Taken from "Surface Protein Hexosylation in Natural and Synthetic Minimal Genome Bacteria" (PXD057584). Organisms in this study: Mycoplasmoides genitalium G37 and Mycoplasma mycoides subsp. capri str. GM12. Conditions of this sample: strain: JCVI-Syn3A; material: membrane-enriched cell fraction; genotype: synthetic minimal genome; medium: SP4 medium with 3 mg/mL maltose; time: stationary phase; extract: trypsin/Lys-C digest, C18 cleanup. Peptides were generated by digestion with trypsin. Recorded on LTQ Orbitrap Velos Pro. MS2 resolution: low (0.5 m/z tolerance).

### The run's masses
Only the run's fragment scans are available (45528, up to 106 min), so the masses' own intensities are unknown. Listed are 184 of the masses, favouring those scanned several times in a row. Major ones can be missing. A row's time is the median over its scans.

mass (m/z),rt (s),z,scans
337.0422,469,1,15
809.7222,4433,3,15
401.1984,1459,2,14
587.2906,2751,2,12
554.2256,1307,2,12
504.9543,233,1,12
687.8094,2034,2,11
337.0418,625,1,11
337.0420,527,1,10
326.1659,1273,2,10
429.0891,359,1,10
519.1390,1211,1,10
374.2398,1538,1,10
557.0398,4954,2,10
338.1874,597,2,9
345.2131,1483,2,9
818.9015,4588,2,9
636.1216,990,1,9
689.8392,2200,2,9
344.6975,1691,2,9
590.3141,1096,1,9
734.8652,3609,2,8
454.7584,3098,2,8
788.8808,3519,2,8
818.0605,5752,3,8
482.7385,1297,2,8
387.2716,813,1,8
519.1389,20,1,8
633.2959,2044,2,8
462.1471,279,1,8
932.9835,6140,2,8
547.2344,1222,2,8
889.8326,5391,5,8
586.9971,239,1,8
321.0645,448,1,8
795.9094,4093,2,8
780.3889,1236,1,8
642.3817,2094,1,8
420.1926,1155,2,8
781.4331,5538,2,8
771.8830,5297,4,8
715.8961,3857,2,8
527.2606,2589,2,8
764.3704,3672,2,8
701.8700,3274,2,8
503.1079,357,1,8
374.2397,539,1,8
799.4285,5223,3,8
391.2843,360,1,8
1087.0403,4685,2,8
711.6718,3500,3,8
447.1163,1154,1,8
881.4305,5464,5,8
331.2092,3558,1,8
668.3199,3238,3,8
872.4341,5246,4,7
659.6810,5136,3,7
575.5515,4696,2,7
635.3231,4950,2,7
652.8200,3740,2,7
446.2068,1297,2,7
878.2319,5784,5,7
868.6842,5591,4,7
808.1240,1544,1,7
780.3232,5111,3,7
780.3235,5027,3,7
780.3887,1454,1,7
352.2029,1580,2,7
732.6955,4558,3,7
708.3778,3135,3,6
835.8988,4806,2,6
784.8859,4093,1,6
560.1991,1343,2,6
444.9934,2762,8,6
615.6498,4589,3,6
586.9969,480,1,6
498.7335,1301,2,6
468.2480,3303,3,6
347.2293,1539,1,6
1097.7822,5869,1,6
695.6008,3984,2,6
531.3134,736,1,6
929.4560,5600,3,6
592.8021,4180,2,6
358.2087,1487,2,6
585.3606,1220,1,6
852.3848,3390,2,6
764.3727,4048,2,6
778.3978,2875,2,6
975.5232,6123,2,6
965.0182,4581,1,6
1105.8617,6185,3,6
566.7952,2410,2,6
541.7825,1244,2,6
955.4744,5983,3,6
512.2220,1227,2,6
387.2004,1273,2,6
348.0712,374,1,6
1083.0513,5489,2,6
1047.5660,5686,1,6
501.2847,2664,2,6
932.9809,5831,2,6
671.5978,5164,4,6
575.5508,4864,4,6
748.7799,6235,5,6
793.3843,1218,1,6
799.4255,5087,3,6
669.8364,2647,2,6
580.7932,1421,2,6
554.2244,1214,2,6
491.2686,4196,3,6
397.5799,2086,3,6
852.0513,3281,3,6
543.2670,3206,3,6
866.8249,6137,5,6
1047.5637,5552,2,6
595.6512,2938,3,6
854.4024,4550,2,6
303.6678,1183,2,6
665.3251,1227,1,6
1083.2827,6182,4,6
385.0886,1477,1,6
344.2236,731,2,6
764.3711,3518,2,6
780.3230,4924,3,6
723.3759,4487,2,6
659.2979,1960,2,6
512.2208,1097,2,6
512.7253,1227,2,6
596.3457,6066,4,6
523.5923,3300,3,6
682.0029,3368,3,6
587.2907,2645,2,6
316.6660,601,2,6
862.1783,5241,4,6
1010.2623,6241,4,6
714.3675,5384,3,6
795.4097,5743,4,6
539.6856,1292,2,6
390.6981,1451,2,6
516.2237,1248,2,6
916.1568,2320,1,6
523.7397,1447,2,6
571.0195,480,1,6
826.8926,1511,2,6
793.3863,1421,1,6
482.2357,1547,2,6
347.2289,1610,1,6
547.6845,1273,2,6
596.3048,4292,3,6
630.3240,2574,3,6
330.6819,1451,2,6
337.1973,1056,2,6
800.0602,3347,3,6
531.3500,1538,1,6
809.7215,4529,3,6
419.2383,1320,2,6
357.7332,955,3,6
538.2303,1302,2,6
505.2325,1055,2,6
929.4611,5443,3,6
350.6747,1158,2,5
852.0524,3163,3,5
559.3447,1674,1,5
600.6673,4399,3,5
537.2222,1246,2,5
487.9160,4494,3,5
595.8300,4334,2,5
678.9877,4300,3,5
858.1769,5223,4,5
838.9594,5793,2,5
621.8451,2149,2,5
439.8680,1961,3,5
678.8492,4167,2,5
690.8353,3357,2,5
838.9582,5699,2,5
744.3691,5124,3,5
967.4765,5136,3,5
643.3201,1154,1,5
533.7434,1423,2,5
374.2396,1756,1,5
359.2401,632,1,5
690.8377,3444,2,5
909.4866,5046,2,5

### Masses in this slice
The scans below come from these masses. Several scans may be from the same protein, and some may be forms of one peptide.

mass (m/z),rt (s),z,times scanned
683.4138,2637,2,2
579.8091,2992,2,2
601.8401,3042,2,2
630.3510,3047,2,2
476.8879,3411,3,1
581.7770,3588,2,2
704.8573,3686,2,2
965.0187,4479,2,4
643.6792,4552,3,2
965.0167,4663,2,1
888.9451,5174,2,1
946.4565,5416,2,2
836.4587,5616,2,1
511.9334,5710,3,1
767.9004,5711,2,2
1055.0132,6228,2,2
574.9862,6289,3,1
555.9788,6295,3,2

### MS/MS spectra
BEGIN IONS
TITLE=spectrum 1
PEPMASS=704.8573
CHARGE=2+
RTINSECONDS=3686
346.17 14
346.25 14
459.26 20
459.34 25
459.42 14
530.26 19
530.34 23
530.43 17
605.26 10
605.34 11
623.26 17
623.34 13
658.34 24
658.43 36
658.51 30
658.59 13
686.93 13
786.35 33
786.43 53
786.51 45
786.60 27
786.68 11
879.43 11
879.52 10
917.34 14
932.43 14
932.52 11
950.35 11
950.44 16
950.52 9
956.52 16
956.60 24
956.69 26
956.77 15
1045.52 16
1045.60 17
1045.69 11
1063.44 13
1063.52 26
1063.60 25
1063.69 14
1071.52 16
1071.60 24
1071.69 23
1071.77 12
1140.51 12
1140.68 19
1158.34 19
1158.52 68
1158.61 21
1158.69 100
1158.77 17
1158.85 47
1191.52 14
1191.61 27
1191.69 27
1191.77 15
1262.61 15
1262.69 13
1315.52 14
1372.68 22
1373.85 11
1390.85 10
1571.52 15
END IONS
Peptide: SYSDGLQQALQAK - 99%
Marked peaks:
346.17,y3
459.34,y4
530.34,y5
658.43,y6
786.43,y7
956.69,y9
1071.60,y10
1158.69,y11
623.26,b6
879.43,b8
950.44,b9
1063.52,b10
1191.69,b11
1262.61,b12
1140.68,y11-18
605.34,b6-18
932.43,b9-18
1045.60,b10-18

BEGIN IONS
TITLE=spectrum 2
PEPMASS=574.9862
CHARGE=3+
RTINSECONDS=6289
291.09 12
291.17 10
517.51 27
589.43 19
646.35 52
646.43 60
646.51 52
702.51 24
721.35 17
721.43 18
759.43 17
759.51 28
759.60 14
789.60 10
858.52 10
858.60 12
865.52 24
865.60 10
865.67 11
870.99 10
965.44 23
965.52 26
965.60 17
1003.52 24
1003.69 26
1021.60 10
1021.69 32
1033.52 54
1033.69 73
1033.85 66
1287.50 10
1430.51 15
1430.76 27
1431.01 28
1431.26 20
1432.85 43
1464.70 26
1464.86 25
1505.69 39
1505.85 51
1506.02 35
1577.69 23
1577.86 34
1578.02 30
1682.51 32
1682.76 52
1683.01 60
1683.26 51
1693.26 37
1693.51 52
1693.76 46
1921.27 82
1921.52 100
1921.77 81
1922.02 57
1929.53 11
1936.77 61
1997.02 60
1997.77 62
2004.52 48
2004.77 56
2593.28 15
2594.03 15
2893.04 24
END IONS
Peptide: [Carbamidomethyl]-TLTGIFPAYLNALSGK - 40%
Marked peaks:
291.09,y3
589.43,y6
702.51,y7
865.52,y8
1033.69,y10
517.51,y10^2
858.60,b8
1021.69,b9
1432.85,b13
1003.69,b9-18
759.51,a7

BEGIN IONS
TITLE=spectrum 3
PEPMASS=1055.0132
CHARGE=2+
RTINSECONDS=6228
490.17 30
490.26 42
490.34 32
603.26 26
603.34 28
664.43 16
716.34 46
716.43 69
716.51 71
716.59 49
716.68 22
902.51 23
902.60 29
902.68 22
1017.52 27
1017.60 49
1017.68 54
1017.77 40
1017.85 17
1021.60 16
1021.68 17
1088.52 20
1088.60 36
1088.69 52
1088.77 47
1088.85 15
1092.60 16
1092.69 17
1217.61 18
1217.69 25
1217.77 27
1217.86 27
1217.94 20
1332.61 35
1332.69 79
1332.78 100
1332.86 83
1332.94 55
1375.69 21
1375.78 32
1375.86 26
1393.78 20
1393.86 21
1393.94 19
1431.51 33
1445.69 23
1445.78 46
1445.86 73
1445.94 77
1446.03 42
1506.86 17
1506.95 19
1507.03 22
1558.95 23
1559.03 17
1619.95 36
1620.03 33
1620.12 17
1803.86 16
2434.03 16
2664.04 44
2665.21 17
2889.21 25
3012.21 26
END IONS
Peptide: LNYC[Carbamidomethyl]IIDEADSVLIDEAR - 99%
Marked peaks:
490.26,y4
603.34,y5
716.51,y6
902.60,y8
1017.68,y9
1088.69,y10
1217.77,y11
1332.78,y12
1445.94,y13
1558.95,y14
664.43,b5
1021.68,b8
1092.69,b9
1393.86,b12
1507.03,b13
1619.95,b14
1375.78,b12-18

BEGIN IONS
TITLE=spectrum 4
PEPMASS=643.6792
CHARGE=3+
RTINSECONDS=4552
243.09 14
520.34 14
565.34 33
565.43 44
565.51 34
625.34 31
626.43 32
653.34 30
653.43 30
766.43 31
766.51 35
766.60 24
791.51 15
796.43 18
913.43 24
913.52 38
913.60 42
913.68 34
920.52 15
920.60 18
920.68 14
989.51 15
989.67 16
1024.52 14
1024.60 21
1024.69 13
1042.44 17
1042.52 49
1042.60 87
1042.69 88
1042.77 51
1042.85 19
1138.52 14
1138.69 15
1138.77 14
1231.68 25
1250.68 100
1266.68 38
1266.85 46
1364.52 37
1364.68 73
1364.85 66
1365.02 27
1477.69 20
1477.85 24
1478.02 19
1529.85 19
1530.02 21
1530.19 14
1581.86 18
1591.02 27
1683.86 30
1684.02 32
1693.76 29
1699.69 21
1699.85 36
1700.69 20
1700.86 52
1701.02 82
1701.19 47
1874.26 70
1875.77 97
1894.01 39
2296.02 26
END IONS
Peptide: GAPILIGTTSVESSEQIAR - 60%
Marked peaks:
1364.68,y13
1477.85,y14
1591.02,y15
565.43,b6
1684.02,b17

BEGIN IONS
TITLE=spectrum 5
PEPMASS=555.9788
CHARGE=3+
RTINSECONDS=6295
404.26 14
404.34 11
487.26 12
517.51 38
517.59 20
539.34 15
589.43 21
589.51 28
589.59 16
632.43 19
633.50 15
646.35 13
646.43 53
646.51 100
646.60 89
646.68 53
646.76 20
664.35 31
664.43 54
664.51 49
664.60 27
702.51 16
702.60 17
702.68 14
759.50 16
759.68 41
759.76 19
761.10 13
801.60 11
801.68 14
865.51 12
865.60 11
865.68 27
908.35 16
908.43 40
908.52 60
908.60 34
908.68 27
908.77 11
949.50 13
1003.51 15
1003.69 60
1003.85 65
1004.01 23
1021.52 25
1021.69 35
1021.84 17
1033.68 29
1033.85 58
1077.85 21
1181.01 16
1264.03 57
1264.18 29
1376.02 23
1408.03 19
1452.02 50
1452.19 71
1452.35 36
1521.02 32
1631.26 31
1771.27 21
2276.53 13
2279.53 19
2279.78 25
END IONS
Peptide: TLTGIFPAYLNALSGK - 90%
Marked peaks:
404.26,y4
589.51,y6
702.60,y7
865.68,y8
1033.85,y10
517.51,y10^2
1181.01,y11
1452.19,y14
801.68,b8
1077.85,b10
539.34,b10^2
1376.02,b13

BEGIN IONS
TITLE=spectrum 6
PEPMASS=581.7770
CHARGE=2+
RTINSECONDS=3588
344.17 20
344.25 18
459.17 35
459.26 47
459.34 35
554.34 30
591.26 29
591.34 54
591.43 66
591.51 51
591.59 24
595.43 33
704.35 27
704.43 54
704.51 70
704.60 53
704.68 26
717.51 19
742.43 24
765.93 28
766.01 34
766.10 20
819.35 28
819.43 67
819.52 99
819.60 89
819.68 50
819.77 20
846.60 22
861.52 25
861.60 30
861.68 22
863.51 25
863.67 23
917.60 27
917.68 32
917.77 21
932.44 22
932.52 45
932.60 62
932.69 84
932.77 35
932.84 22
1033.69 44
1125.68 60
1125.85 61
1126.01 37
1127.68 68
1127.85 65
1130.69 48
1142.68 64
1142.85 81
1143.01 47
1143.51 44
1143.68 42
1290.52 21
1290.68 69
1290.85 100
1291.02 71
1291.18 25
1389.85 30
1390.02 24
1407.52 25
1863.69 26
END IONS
Peptide: DDLDIDLESK - 70%
Marked peaks:
591.43,y5
704.51,y6
819.52,y7
932.69,y8
344.17,b3
459.26,b4
554.34,b5-18

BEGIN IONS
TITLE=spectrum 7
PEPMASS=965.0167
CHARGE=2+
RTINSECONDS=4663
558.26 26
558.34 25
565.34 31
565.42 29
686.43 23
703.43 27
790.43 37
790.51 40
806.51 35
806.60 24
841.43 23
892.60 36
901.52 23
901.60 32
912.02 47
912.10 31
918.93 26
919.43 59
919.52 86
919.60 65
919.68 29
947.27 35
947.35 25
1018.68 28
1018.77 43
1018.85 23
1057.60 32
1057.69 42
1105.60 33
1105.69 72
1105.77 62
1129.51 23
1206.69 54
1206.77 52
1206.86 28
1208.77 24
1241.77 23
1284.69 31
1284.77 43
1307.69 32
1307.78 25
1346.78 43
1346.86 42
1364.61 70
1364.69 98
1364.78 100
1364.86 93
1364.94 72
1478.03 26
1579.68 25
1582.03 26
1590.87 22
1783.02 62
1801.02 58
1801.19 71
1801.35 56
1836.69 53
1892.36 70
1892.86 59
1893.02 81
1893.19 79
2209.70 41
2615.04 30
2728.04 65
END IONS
Peptide: GAPILIGTTSVESSEQIAR - 99%
Marked peaks:
703.43,y6
790.51,y7
919.52,y8
1018.77,y9
1105.69,y10
1206.69,y11
1307.69,y12
1364.78,y13
1478.03,y14
1590.87,y15
1801.19,y17
565.34,b6
686.43,y6-17
806.60,b9-18
1208.77,b13-18

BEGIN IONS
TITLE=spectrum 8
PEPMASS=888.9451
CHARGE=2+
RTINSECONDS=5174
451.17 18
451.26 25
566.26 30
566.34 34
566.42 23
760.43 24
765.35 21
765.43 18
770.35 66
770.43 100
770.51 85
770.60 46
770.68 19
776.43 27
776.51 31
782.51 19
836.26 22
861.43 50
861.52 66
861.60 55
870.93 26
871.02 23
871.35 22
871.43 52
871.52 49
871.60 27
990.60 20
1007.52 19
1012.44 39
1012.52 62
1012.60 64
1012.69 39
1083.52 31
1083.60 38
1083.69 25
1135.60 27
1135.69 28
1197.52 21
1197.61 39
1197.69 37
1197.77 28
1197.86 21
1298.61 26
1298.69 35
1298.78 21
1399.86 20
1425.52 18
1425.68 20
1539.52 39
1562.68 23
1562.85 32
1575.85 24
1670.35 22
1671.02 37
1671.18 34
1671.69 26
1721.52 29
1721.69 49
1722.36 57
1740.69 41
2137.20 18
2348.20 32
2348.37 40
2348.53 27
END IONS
Peptide: ITYTTNAELGFDYLR - 90%
Marked peaks:
451.26,y3
566.34,y4
770.43,y6
1012.60,y8
1083.60,y9
1197.61,y10
1298.69,y11
1399.86,y12
1562.85,y13
765.35,b7
1007.52,b9
990.60,b9-17

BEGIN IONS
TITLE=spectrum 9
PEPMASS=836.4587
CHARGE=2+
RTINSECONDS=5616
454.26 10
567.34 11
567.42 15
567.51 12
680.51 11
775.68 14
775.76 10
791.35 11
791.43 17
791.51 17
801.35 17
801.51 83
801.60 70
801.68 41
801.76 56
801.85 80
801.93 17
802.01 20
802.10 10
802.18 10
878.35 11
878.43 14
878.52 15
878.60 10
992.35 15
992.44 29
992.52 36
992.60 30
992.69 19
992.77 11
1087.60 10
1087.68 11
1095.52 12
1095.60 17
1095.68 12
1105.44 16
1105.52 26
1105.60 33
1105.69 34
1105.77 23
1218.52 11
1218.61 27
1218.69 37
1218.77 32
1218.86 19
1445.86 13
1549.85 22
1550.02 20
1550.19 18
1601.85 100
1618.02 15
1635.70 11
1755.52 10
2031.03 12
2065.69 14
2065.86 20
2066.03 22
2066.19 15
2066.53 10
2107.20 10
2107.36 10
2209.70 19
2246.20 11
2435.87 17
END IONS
Peptide: LIGGIILNSGDIAEMR - 90%
Marked peaks:
791.43,y7
878.52,y8
992.52,y9
1105.69,y10
1218.69,y11
1445.86,y14
454.26,b5
567.42,b6
680.51,b7
1087.68,y10-18

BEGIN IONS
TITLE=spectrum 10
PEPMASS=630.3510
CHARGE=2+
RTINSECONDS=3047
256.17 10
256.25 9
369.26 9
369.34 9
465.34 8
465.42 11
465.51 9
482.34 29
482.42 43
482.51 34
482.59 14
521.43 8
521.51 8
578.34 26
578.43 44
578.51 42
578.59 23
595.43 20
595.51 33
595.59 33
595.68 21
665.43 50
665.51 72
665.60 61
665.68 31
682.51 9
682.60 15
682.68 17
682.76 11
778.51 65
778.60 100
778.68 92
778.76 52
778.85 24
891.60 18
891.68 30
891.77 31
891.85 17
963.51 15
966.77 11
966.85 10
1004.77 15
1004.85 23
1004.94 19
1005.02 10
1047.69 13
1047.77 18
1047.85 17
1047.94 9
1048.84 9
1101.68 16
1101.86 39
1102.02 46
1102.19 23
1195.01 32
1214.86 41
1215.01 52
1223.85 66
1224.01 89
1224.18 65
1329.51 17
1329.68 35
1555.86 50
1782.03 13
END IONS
Peptide: [Carbamidomethyl]-TPLIISGGTSTR - 35%
Marked peaks:
521.43,y5
578.43,y6
665.51,y7
778.60,y8
891.77,y9
1004.85,y10
1102.02,y11
256.17,b2
369.34,b3
482.42,b4
595.59,b5
682.68,b6
465.34,b4-17
966.77,b10-18

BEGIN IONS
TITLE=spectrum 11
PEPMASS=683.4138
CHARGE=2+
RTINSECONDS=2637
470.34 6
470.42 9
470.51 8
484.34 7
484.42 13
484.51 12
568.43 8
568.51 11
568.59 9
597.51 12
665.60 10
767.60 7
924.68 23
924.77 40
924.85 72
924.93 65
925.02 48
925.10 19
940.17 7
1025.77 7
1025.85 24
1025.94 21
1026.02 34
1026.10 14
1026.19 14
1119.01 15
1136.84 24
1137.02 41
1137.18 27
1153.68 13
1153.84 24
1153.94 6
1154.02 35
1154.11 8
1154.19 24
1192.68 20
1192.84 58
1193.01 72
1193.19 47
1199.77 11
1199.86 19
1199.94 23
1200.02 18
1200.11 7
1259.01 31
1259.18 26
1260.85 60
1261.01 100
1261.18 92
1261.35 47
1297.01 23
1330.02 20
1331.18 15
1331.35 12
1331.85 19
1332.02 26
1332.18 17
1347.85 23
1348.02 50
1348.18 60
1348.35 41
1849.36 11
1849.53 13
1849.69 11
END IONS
Peptide: VIQTPTNKPVIR - 90%
Marked peaks:
484.42,y4
924.85,y8
1026.02,y9
1154.02,y10
1136.84,y10-17
568.43,y10-18^2

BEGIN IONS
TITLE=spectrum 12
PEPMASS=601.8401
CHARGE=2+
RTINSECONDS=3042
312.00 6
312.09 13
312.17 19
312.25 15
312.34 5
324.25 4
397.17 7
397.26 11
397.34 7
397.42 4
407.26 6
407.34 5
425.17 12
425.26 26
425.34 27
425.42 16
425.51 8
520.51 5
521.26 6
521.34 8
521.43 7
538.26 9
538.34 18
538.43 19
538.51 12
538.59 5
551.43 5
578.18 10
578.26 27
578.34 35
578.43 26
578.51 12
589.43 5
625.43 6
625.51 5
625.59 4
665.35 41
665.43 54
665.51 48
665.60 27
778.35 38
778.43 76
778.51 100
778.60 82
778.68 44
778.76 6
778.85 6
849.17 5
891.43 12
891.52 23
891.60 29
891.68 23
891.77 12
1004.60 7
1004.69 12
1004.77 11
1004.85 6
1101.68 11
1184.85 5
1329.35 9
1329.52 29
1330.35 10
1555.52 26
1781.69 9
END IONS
Peptide: TPLIISGGTSTR - 99%
Marked peaks:
521.34,y5
578.34,y6
665.43,y7
778.51,y8
891.60,y9
1004.69,y10
1101.68,y11
551.43,y11^2
312.17,b3
425.34,b4
538.43,b5
625.43,b6
324.25,y7-18^2
407.26,b4-18
520.51,b5-18
397.26,a4

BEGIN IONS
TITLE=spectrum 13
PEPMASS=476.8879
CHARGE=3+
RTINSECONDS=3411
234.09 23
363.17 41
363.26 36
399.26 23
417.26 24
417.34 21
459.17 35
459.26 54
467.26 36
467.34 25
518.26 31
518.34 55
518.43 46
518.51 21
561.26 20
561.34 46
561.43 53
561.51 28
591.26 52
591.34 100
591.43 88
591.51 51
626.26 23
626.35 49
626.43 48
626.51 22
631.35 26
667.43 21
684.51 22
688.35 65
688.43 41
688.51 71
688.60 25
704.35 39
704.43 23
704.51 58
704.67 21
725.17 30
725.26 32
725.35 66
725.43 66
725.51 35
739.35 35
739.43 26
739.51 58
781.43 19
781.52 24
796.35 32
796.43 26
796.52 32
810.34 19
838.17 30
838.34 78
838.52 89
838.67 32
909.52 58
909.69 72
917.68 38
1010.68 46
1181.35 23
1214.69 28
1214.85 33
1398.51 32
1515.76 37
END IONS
Peptide: EHDDLDIDLESK - 90%
Marked peaks:
234.09,y2
363.26,y3
591.34,y5
704.51,y6
725.35,b6
838.52,b7

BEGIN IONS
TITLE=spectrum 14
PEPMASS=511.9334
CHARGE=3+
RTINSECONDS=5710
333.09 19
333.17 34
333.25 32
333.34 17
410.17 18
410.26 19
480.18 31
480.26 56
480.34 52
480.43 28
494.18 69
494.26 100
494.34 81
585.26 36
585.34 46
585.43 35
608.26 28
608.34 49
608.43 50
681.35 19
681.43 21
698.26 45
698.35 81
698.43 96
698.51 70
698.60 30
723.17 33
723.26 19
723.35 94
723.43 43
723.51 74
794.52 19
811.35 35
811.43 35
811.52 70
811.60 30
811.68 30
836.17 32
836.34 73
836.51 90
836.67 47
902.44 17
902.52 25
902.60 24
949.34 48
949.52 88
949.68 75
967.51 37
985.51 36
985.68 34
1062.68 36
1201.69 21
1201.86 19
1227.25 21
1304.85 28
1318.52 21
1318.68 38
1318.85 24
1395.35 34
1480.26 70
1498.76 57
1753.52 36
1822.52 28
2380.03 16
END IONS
Peptide: DNEILLIDQFTGR - 99%
Marked peaks:
333.17,y3
480.26,y4
608.43,y5
723.35,y6
836.51,y7
949.52,y8
1062.68,y9
1304.85,y11
585.34,b5
698.43,b6
811.52,b7
1201.69,b10
681.43,b6-17
794.52,b7-17
410.17,y7-18^2 or y7-17^2

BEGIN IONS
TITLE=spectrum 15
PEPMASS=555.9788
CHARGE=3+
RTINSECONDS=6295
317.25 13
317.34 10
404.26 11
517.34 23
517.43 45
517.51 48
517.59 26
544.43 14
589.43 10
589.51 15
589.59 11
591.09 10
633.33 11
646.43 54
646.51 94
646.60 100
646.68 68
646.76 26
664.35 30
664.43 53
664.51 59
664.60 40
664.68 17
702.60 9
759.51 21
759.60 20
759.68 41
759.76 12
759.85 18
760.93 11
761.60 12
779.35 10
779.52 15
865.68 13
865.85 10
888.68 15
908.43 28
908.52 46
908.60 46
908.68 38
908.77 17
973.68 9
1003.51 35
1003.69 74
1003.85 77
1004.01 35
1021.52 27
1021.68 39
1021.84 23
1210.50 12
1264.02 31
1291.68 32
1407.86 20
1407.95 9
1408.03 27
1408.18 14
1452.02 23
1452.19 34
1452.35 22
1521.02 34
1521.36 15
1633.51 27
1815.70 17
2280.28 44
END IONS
Same precursor as scan 5 and at about the same time. Shared peaks include scan 5's y4, y6, y7, y8, y10^2 and y14.
Peptide: TLTGIFPAYLNALSGK - 90%
Marked peaks:
404.26,y4
589.51,y6
702.60,y7
865.68,y8
517.51,y10^2
591.09,y11^2
1452.02,y14
633.33,b6
317.25,b6^2

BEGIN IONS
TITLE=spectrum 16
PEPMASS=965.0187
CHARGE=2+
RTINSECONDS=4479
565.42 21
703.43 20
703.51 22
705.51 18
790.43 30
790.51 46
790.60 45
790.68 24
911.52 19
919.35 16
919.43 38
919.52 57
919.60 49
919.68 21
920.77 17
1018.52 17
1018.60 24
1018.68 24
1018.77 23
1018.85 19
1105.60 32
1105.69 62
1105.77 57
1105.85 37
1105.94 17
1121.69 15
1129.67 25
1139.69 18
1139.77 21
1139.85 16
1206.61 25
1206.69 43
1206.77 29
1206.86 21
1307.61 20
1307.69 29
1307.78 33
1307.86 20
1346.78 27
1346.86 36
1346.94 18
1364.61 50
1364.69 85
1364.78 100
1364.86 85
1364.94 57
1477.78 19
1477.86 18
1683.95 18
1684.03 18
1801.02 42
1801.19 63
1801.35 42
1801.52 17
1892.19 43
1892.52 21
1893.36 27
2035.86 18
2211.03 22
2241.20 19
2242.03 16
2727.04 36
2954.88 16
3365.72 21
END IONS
The same precursor as scan 7, but 3 min earlier. Shared peaks include scan 7's y8, y9, y10, y11, y12, y13, y14 and y17.
Peptide: GAPILIGTTSVESSEQIAR - 99%
Marked peaks:
703.51,y6
790.51,y7
919.52,y8
1018.60,y9
1105.69,y10
1206.69,y11
1307.78,y12
1364.78,y13
1477.78,y14
1801.19,y17
565.42,b6
911.52,b10
1139.77,b12
1684.03,b17
1346.78,y13-18
705.51,b8-18
1121.69,b12-18

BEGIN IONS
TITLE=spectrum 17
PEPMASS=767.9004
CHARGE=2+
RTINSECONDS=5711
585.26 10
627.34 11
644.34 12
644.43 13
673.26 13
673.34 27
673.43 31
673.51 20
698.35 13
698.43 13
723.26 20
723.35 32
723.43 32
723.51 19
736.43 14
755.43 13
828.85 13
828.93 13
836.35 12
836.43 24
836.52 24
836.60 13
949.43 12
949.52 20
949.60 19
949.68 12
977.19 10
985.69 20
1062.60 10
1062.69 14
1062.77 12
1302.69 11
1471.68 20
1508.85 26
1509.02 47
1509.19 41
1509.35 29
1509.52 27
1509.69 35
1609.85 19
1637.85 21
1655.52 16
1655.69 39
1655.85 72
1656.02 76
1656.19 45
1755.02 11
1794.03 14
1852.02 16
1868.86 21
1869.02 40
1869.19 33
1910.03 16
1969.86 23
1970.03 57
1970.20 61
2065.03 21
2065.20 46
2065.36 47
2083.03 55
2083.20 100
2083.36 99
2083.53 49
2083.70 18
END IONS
Peptide: DNEILLIDQFTGR at M+1 - 60%
Marked peaks:
723.43,y6
836.43,y7
949.52,y8
1062.69,y9
585.26,b5
698.35,b6
1302.69,b11

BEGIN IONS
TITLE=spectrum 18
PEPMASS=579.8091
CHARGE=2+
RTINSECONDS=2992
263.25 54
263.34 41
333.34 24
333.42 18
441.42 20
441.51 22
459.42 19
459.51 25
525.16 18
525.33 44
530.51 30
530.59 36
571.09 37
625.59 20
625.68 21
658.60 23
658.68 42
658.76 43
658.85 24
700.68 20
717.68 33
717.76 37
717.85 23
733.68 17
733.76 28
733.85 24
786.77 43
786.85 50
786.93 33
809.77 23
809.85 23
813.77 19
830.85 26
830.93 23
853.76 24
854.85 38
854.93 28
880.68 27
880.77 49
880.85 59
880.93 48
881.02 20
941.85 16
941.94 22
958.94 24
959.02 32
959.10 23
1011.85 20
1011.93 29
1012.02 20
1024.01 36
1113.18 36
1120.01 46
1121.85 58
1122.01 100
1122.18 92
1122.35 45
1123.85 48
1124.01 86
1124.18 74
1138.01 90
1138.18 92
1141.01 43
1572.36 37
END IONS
Relative to scan 1, the neutral mass is about 250.10 Da lighter. The peaks in common include that scan's y4, y5, y6 and y7. Moved by the same mass: that scan's b9 to 700.68 (b7 here), b10 to 813.77 (b8 here), b11 to 941.94 (b9 here).
Peptide: SDGLQQALQAK - 80%
Marked peaks:
459.51,y4
530.59,y5
658.76,y6
786.85,y7
700.68,b7
813.77,b8
941.94,b9
441.51,y4-18
571.09,p-18^2

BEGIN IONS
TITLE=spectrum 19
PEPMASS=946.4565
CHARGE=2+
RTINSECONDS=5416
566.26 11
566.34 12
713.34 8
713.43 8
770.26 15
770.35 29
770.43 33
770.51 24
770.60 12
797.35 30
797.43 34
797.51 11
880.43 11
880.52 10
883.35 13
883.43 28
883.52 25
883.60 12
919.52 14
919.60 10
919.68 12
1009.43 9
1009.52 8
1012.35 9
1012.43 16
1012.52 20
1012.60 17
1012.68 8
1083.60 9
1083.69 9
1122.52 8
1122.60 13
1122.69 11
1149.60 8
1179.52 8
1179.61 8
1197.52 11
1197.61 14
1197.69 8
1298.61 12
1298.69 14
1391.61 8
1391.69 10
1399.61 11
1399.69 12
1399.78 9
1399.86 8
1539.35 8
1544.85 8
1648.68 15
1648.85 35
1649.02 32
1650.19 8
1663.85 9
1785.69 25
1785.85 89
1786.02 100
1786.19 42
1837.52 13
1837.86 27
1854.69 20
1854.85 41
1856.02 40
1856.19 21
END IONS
Compared with scan 8, this peptide measures about 115.02 Da heavier. Shared peaks include that scan's y4, y6, y8, y9, y10, y11 and y12. Shifted by that mass: that scan's b7 to 880.43 (b8 here), b9 to 1122.60 (b10 here).
Peptide: DITYTTNAELGFDYLR - 90%
Marked peaks:
566.34,y4
713.34,y5
770.43,y6
883.43,y7
1012.52,y8
1083.69,y9
1197.61,y10
1298.69,y11
1399.69,y12
1663.85,y14
880.43,b8
1009.43,b9
1122.60,b10
1179.52,b11
1544.85,y13-18

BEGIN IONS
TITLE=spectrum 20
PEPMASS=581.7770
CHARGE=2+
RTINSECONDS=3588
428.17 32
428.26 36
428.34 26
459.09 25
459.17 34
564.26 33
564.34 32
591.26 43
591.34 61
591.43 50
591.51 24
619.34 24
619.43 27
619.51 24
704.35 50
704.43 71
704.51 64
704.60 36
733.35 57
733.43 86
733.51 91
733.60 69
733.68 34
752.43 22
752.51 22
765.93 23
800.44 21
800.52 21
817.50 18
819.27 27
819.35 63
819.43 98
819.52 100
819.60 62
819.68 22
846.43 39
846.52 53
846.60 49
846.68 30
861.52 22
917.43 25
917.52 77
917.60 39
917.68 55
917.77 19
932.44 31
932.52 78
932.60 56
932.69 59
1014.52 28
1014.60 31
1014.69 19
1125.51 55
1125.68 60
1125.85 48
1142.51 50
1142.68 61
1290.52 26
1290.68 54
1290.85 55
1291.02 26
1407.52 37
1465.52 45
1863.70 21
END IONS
Against scan 13, the neutral mass is about 266.10 Da lighter. Recurring here: scan 13's y5 and y6. Shifted by that mass: scan 13's b6 to 459.17 (b4 here).
Peptide: DDLDIDLESK - 80%
Marked peaks:
591.34,y5
704.43,y6
819.52,y7
932.52,y8
459.17,b4
800.44,b7

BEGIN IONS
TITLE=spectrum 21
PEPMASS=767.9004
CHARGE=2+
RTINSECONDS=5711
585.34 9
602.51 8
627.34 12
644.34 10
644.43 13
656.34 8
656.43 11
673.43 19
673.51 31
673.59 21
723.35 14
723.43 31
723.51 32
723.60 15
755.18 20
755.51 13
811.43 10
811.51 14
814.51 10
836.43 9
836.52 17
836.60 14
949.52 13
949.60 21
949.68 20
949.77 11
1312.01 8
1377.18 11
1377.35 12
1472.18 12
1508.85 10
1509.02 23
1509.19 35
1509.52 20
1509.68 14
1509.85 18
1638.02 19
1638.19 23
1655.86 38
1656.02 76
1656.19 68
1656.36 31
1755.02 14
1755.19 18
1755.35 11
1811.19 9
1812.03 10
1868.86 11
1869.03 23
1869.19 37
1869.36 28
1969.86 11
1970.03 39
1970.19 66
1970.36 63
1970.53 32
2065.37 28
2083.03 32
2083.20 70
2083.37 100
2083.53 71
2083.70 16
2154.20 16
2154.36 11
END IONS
Peptide: no peptide assigned

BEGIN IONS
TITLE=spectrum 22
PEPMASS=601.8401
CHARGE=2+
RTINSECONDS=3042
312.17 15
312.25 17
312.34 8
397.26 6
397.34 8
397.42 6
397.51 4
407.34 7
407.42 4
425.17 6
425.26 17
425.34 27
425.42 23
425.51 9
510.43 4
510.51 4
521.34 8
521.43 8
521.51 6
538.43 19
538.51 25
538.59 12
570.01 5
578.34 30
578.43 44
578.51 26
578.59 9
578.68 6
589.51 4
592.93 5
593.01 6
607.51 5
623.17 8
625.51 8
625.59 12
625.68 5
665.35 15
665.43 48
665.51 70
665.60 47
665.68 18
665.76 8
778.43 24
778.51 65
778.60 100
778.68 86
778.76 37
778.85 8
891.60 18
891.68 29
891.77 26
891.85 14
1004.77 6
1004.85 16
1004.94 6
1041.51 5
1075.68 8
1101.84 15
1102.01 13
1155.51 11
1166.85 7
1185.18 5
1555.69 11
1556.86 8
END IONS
The same precursor as scan 12 and at about the same time. Recurring here: that scan's b6, y5, y6, y7, y8, y9, y10 and y11.
Peptide: TPLIISGGTSTR - 90%
Marked peaks:
521.43,y5
578.43,y6
665.51,y7
778.60,y8
891.68,y9
1004.85,y10
1101.84,y11
312.25,b3
425.34,b4
538.51,b5
625.59,b6
407.34,b4-18
607.51,b6-18
397.34,a4
510.43,a5
593.01,p-18^2

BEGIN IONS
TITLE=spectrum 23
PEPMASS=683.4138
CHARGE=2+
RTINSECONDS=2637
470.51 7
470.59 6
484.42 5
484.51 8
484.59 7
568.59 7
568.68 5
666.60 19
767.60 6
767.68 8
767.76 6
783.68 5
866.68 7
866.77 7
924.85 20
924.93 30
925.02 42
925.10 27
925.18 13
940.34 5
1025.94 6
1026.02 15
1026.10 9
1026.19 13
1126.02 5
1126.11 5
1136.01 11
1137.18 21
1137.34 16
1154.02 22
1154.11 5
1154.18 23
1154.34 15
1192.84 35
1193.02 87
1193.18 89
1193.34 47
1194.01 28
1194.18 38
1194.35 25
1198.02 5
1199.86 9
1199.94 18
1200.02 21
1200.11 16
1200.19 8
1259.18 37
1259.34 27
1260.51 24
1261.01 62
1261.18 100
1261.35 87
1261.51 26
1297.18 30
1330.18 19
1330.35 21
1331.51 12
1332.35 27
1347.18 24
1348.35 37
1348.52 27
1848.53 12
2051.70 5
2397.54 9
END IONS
Same precursor as scan 11 and at about the same time. Shared peaks include that scan's y4, y8, y9 and y10.
Peptide: VIQTPTNKPVIR - 90%
Marked peaks:
484.51,y4
925.02,y8
1026.02,y9
1154.02,y10
1136.01,y10-18
568.59,y10-18^2

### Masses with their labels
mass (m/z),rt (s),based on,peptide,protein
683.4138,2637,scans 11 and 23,VIQTPTNKPVIR,secA
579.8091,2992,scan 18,SDGLQQALQAK (uncertain),"secA, if the peptide is right"
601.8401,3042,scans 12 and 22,TPLIISGGTSTR,secA
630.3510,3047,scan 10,[Carbamidomethyl]-TPLIISGGTSTR (only a guess),"secA, if the peptide is right"
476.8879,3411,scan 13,EHDDLDIDLESK,secA
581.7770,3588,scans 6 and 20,DDLDIDLESK (uncertain),"secA, if the peptide is right"
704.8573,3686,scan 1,SYSDGLQQALQAK,secA
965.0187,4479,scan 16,GAPILIGTTSVESSEQIAR,secA
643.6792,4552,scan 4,GAPILIGTTSVESSEQIAR (uncertain),"secA, if the peptide is right"
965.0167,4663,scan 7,GAPILIGTTSVESSEQIAR,secA
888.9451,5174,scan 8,ITYTTNAELGFDYLR,secA
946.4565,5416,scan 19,DITYTTNAELGFDYLR,secA
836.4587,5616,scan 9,LIGGIILNSGDIAEMR,secA
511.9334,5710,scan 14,DNEILLIDQFTGR,secA
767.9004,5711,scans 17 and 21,DNEILLIDQFTGR at M+1 (uncertain),"secA, if the peptide is right"
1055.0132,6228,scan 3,LNYC[Carbamidomethyl]IIDEADSVLIDEAR,secA
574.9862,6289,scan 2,[Carbamidomethyl]-TLTGIFPAYLNALSGK (only a guess),"secA, if the peptide is right"
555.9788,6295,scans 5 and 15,TLTGIFPAYLNALSGK,secA

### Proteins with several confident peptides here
- Scans 1, 3, 5, 7, 8, 9, 11, 12, 13, 14, 15, 16, 19, 22 and 23: 11 peptides of Protein translocase subunit SecA (secA, Q6MUE3, Mycoplasma mycoides). These scans cover residues 78-93, 99-114, 163-178, 193-222, 238-249, 302-314, 320-332, 381-392 and 421-439 of its 944 residues. Scans 2, 4, 6, 10, 17, 18 and 20 may belong here too.